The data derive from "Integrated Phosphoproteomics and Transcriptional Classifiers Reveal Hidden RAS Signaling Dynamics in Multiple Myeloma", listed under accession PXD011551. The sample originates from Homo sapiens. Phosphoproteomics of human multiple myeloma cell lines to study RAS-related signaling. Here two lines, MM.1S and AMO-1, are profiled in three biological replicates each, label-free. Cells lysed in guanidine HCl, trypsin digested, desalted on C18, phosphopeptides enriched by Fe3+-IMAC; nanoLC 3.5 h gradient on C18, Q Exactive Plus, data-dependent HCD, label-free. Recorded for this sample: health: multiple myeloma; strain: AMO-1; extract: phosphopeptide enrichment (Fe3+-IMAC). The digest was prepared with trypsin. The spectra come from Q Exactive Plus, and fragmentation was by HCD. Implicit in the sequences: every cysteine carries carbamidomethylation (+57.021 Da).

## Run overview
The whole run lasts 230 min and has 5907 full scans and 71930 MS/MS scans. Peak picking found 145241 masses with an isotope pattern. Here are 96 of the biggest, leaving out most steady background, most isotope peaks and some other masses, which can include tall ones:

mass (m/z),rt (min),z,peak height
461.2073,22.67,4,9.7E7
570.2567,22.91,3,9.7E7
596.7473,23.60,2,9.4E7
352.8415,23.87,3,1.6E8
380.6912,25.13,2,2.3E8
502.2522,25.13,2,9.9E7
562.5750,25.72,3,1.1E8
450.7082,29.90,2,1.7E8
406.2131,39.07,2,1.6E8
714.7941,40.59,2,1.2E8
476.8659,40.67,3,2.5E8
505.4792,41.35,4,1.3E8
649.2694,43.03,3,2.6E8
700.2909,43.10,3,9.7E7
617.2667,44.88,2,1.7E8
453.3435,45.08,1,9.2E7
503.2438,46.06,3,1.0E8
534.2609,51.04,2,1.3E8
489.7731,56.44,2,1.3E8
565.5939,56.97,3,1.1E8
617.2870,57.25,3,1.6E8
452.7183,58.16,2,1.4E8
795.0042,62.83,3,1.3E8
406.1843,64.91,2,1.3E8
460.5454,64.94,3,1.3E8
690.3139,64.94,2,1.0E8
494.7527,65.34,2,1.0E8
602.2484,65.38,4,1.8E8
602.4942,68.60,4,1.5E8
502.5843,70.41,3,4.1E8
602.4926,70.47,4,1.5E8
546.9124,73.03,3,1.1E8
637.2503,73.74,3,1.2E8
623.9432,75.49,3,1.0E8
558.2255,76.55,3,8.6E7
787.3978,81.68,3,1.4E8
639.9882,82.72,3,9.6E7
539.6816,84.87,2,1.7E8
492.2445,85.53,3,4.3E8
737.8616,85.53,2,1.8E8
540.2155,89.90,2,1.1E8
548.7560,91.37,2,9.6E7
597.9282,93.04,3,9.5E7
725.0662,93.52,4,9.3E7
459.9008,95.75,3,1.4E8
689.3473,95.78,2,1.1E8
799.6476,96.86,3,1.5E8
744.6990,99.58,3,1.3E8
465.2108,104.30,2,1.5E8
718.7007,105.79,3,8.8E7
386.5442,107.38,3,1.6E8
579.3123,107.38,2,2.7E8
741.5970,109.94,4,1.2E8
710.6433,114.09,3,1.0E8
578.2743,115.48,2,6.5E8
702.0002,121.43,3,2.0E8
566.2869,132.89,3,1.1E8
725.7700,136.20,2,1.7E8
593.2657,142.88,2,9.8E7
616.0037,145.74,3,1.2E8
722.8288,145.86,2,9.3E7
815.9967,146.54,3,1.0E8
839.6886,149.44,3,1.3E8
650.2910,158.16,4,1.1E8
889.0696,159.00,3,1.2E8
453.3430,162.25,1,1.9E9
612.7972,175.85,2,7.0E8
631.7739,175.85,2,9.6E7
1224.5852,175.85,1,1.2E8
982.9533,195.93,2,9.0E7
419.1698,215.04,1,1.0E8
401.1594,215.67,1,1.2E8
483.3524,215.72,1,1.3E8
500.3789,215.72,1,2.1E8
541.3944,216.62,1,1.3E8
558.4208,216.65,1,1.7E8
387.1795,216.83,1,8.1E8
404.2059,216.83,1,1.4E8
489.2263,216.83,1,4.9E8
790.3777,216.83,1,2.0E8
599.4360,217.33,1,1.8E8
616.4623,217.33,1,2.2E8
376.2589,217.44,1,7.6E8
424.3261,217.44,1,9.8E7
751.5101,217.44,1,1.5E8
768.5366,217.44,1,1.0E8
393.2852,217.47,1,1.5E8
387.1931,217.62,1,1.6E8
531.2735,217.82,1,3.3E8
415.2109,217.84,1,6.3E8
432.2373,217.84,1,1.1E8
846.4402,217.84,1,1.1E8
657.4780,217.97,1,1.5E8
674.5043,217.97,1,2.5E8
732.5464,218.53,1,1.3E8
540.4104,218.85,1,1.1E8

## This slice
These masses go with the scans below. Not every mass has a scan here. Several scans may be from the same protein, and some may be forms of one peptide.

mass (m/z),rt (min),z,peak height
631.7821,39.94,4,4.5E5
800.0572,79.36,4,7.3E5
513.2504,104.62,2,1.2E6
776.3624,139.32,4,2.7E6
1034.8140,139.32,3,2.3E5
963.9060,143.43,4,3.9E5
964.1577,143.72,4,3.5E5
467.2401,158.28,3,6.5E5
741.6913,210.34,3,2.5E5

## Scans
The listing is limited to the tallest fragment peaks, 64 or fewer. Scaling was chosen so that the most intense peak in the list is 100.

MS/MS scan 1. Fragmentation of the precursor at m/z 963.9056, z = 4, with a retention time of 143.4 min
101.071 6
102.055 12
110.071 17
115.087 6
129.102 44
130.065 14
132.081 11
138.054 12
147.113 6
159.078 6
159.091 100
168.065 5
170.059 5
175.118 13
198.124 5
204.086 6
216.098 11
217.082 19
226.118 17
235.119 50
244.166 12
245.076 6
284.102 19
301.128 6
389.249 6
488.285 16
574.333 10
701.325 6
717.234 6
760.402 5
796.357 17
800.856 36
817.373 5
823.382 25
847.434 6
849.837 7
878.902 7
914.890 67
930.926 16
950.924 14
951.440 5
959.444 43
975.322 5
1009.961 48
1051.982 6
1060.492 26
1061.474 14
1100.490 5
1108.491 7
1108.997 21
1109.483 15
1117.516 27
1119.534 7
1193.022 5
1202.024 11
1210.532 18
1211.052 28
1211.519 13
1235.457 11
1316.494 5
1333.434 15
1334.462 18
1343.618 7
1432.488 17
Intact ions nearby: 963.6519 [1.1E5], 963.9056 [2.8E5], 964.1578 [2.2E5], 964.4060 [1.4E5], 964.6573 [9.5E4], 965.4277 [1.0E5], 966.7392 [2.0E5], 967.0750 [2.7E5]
Peak annotations:
| m/z | ion |
|---|---|
| 101.071 | imm. Q |
| 102.055 | imm. E |
| 110.071 | imm. H |
| 129.102 | y1-H2O |
| 147.113 | y1 |
| 159.091 | imm. W |
| 216.098 | int NT |
| 217.082 | int ED-CO |
| 235.119 | b2 |
| 245.076 | int ED |
| 301.128 | int WN |
| 389.249 | y4 |
| 574.333 | y6 |
| 717.234 | b5 |
| 760.402 | y7 |
| 823.382 | y17^2 |
| 847.434 | y8 |
| 878.902 | y18-NH3^2 |
| 930.926 | y19^2 |
| 950.924 | y20-NH3^2 |
| 959.444 | y20^2 |
| 975.322 | b7 |
| 1009.961 | y21^2 |
| 1051.982 | y22-NH3^2 |
| 1060.492 | y22^2 |
| 1108.491 | y23-H2O^2 |
| 1108.997 | y23-NH3^2 |
| 1117.516 | y23^2 |
| 1119.534 | y11 |
| 1202.024 | y24-NH3^2 |
| 1210.532 | y24^2 |
| 1235.457 | b11-H3PO4 |
| 1333.434 | b11 |
| 1432.488 | b12 |
Candidate sequences:
  HPS[Phospho]WEEEEDGGVWNTTGSQGSASSHNSASWGQGGKK via the M+1 peak | 90%
From: Trinucleotide repeat-containing gene 6B protein (TNRC6B, Q9UPQ9)

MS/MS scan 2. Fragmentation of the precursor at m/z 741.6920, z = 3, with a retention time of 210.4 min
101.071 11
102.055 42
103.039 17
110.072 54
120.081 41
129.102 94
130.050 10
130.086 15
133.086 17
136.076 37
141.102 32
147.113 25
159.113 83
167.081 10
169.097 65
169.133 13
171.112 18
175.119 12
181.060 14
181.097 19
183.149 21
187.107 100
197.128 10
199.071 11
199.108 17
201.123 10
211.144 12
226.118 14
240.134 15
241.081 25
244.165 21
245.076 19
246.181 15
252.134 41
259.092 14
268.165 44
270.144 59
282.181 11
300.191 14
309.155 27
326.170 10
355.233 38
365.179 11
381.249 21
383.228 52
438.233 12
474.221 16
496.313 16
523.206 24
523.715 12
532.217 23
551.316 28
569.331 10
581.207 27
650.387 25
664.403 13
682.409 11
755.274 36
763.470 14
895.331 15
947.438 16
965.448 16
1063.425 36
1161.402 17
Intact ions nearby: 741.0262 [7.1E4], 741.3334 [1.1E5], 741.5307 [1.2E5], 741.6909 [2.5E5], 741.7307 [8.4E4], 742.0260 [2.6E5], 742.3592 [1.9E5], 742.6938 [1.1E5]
Peak annotations:
| m/z | ion |
|---|---|
| 129.102 | y1-H2O |
| 130.086 | y1-NH3 |
| 147.113 | y1 |
| 159.113 | a2 |
| 169.097 | b2-H2O |
| 187.107 | b2 |
| 240.134 | int PAA |
| 244.165 | y2 |
| 252.134 | int PTA-H2O |
| 268.165 | int PAV |
| 270.144 | int PTA |
| 282.181 | b3-H2O |
| 300.191 | b3 |
| 381.249 | int IPAV |
| 383.228 | int LPTA |
| 532.217 | y10-H3PO4^2 |
| 551.316 | b6-H2O |
| 569.331 | b6 |
| 581.207 | y10^2 |
| 664.403 | b7-H2O |
| 682.409 | b7 |
| 755.274 | y6 |
| 895.331 | y8-H3PO4 |
| 1063.425 | y10-H3PO4 |
| 1161.402 | y10 |
Candidate sequences:
  SVLPTAIPAVLPAAS[Phospho]PCSS[Phospho]PK | 70%
  SVLPTAIPAVLPAAS[Phospho]PCS[Phospho]SPK | 20%
From: Serine/threonine-protein kinase D3 (PRKD3, O94806)

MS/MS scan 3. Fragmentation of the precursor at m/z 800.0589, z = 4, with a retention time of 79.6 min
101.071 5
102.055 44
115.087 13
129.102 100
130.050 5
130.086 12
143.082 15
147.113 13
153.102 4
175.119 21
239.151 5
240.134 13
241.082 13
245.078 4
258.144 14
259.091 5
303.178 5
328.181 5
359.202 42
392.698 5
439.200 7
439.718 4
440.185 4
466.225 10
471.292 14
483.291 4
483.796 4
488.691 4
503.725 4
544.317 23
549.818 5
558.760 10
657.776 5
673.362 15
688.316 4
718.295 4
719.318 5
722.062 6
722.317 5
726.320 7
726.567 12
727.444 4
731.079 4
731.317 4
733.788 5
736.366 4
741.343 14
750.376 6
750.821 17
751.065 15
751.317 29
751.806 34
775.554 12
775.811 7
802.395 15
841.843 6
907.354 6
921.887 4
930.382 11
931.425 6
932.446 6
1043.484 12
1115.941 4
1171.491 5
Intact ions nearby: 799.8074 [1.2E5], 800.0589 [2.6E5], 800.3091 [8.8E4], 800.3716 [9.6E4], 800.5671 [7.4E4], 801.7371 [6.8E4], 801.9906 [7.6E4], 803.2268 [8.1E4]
Peak annotations:
| m/z | ion |
|---|---|
| 102.055 | a1 |
| 129.102 | y1-H2O |
| 130.086 | y1-NH3 |
| 147.113 | y1 |
| 245.078 | b2 |
| 731.317 | y5 |
Candidate sequences:
  EDDEPEEEDEEEMGHAETYAEY[Phospho]MPIK via the M+2 peak | 45%
  EDDEPEEEDEEEMGHAETY[Phospho]AEYMPIK via the M+2 peak | 5%
From: Protein strawberry notch homolog 1 (SBNO1, A3KN83), if the peptide is right

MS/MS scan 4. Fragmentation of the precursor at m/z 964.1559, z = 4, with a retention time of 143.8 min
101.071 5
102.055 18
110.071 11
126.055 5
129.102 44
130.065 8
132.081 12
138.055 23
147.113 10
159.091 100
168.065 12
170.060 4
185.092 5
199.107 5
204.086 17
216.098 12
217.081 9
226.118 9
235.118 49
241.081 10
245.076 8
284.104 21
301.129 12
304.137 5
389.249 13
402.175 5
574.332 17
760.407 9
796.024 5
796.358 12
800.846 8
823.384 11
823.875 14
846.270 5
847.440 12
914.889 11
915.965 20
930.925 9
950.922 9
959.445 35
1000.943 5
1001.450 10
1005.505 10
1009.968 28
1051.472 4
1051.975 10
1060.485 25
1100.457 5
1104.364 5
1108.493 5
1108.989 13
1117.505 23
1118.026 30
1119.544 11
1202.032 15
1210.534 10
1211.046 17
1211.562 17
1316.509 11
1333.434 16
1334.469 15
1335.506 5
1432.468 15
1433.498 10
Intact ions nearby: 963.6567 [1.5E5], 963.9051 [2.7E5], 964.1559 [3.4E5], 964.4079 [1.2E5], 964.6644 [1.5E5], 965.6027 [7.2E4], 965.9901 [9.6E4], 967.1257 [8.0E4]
Peak annotations:
| m/z | ion |
|---|---|
| 101.071 | imm. Q |
| 102.055 | imm. E |
| 110.071 | imm. H |
| 129.102 | y1-H2O |
| 147.113 | y1 |
| 159.091 | imm. W |
| 216.098 | int NT |
| 217.081 | int ED-CO |
| 235.118 | b2 |
| 245.076 | int ED |
| 301.129 | int WN |
| 304.137 | b3-H3PO4 |
| 389.249 | y4 |
| 402.175 | int WNT |
| 574.332 | y6 |
| 760.407 | y7 |
| 823.384 | y17^2 |
| 846.270 | b6 |
| 847.440 | y8 |
| 930.925 | y19^2 |
| 950.922 | y20-NH3^2 |
| 959.445 | y20^2 |
| 1000.943 | y21-H2O^2 |
| 1001.450 | y21-NH3^2 |
| 1005.505 | y10 |
| 1009.968 | y21^2 |
| 1051.472 | y22-H2O^2 |
| 1051.975 | y22-NH3^2 |
| 1060.485 | y22^2 |
| 1104.364 | b8 |
| 1108.493 | y23-H2O^2 |
| 1108.989 | y23-NH3^2 |
| 1117.505 | y23^2 |
| 1119.544 | y11 |
| 1202.032 | y24-NH3^2 |
| 1210.534 | y24^2 |
| 1211.046 | y24^2 13C |
| 1333.434 | b11 |
Candidate sequences:
  HPS[Phospho]WEEEEDGGVWNTTGSQGSASSHNSASWGQGGKK via the M+2 peak | 95%
From: Trinucleotide repeat-containing gene 6B protein (TNRC6B, Q9UPQ9)

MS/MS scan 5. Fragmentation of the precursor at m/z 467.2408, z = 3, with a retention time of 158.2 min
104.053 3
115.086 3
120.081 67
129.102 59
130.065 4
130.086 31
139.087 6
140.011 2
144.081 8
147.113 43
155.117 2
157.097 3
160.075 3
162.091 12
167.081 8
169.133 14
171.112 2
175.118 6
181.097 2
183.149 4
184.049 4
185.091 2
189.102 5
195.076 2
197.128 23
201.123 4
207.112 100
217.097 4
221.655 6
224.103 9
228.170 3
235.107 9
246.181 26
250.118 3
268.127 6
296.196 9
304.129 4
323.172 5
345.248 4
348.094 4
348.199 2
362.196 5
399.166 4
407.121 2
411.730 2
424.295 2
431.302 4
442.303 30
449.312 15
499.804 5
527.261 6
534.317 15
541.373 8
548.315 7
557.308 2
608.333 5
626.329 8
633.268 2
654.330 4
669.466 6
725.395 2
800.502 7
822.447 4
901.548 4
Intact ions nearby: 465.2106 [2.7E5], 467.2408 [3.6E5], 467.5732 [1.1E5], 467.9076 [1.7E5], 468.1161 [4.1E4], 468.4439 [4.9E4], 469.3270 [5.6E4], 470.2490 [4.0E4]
Peak annotations:
| m/z | ion |
|---|---|
| 104.053 | imm. M |
| 120.081 | imm. F |
| 129.102 | y1-H2O |
| 130.086 | y1-NH3 |
| 147.113 | y1 |
| 169.133 | int VP-CO |
| 197.128 | int VP |
| 207.112 | a2 |
| 217.097 | b2-H2O |
| 221.655 | y4^2 |
| 228.170 | y2-H2O |
| 235.107 | b2 |
| 246.181 | y2 |
| 296.196 | int VPV |
| 304.129 | b3-H3PO4 |
| 345.248 | y3 |
| 442.303 | y4 |
| 499.804 | y9^2 |
| 534.317 | y10-H3PO4^2 |
| 541.373 | y5 |
| 557.308 | int PTMKV |
| 633.268 | b6-H3PO4 |
| 669.466 | y6 |
| 800.502 | y7 |
| 901.548 | y8 |
Candidate sequences:
  SFS[Phospho]PTMKVPVVK | 99%
From: Protein strawberry notch homolog 1 (SBNO1, A3KN83)

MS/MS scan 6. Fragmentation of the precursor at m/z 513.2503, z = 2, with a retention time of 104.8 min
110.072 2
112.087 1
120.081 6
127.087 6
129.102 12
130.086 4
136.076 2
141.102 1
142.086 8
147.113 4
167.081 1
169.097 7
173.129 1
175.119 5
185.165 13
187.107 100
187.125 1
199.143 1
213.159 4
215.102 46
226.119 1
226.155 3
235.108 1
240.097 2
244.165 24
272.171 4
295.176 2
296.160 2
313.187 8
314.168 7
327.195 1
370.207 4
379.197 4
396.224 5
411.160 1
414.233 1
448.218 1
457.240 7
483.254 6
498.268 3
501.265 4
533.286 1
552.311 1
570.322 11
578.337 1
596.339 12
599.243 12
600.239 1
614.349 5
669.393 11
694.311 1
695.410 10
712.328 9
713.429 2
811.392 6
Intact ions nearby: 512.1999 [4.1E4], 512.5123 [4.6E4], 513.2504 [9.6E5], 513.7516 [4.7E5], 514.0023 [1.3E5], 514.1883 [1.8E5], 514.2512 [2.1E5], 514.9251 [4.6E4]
Peak annotations:
| m/z | ion |
|---|---|
| 129.102 | y1-H2O |
| 130.086 | y1-NH3 |
| 147.113 | y1 |
| 185.165 | int VL-CO |
| 187.107 | a2 |
| 199.143 | int VV |
| 213.159 | int VL |
| 215.102 | b2 |
| 226.155 | y2-H2O |
| 244.165 | y2 |
| 296.160 | b3-H2O |
| 313.187 | y3-H3PO4 |
| 314.168 | b3 |
| 411.160 | y3 |
| 414.233 | y4-H3PO4 |
| 501.265 | y5-H3PO4 |
| 599.243 | y5 |
| 614.349 | y6-H3PO4 |
| 694.311 | y6-H2O |
| 712.328 | y6 |
| 811.392 | y7 |
Candidate sequences:
  DVVLSTS[Phospho]PK | 98%
From: Ubiquitin carboxyl-terminal hydrolase 36 (USP36, Q9P275)

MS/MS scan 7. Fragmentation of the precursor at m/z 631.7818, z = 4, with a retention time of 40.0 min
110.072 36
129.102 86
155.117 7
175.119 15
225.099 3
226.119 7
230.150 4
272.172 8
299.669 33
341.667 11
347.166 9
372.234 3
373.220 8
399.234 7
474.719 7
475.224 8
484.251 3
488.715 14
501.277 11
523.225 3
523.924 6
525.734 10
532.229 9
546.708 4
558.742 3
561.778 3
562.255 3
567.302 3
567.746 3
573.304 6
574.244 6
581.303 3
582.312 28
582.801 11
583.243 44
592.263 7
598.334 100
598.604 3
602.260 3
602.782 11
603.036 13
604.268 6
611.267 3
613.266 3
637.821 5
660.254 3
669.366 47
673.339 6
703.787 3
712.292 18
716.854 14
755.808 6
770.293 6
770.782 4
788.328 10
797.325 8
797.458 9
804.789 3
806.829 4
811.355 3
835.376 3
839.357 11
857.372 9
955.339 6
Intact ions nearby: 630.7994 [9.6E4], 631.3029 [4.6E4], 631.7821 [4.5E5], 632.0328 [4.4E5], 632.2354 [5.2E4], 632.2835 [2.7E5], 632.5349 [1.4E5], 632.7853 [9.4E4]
Peak annotations:
| m/z | ion |
|---|---|
| 110.072 | imm. H |
| 175.119 | y1 |
| 225.099 | int HS |
| 226.119 | int PQ |
| 230.150 | int TK |
| 272.172 | y2 |
| 299.669 | y5^2 |
| 373.220 | y3 |
| 399.234 | y7^2 |
| 475.224 | b5 |
| 484.251 | y4-NH3 |
| 501.277 | y4 |
| 523.924 | y15^3 |
| 546.708 | b10^2 |
| 562.255 | b6 |
| 581.303 | y5-NH3 |
| 598.334 | y5 |
| 637.821 | y12^2 |
| 660.254 | b13-H2O^2 |
| 669.366 | y6 |
| 673.339 | y13^2 |
| 716.854 | y14^2 |
| 770.293 | b15^2 |
| 797.458 | y7 |
| 857.372 | b9-H3PO4 |
Candidate sequences:
  RGSSSSS[Phospho]PEHSASSDSTKAPQTPR | 95%
From: Ubiquitin carboxyl-terminal hydrolase 36 (USP36, Q9P275)

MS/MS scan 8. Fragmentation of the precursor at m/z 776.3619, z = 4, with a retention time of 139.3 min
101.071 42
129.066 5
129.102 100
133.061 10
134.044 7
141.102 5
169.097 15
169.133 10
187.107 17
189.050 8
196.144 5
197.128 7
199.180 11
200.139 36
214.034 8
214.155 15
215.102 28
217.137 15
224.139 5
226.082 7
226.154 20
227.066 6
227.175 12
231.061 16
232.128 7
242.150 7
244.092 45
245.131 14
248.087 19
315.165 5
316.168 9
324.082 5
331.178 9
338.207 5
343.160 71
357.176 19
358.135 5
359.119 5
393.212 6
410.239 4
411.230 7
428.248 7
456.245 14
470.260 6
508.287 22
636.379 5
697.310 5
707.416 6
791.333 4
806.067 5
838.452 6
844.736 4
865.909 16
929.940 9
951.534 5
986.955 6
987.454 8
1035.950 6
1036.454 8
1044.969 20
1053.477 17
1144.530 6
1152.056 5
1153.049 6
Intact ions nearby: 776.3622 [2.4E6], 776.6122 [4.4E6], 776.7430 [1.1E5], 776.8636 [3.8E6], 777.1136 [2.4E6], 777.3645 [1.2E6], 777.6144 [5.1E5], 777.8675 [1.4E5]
Peak annotations:
| m/z | ion |
|---|---|
| 101.071 | imm. Q |
| 134.044 | y1 |
| 187.107 | a2 |
| 215.102 | b2 |
| 231.061 | y2-NH3 |
| 248.087 | y2 |
| 315.165 | a3 |
| 316.168 | int IMA |
| 331.178 | int MAK |
| 343.160 | b3 |
| 357.176 | int DQI |
| 358.135 | y3-H2O |
| 359.119 | y3-NH3 |
| 428.248 | a4 |
| 456.245 | b4 |
| 470.260 | int DQII |
| 508.287 | int PAGGPK |
| 1053.477 | y20-H3PO4^2 |
| 1153.049 | y22-H3PO4^2 |
Candidate sequences:
  VDQIIMAKPAGGPKPPS[Phospho]GKKDWDDDQND | 90%
From: T-complex protein 1 subunit theta (CCT8, P50990)

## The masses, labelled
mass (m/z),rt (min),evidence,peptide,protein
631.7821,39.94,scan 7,RGSSSSS[Phospho]PEHSASSDSTKAPQTPR,USP36
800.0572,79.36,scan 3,EDDEPEEEDEEEMGHAETYAEY[Phospho]MPIK via the M+2 peak (only a guess),"SBNO1, if the peptide is right"
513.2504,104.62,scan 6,DVVLSTS[Phospho]PK,USP36
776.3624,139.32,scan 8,VDQIIMAKPAGGPKPPS[Phospho]GKKDWDDDQND,CCT8
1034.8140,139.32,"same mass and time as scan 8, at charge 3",VDQIIMAKPAGGPKPPS[Phospho]GKKDWDDDQND,CCT8
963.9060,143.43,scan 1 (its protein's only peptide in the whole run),HPS[Phospho]WEEEEDGGVWNTTGSQGSASSHNSASWGQGGKK via the M+1 peak,TNRC6B (rests on one peptide)
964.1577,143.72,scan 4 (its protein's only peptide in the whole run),HPS[Phospho]WEEEEDGGVWNTTGSQGSASSHNSASWGQGGKK via the M+2 peak,TNRC6B (rests on one peptide)
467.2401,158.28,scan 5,SFS[Phospho]PTMKVPVVK,SBNO1
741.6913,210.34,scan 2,SVLPTAIPAVLPAAS[Phospho]PCSS[Phospho]PK (site uncertain),PRKD3

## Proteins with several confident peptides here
- Scans 6 and 7: 2 peptides of Ubiquitin carboxyl-terminal hydrolase 36 (USP36, Q9P275). These scans cover residues 576-584 and 608-631 of its 1123 residues.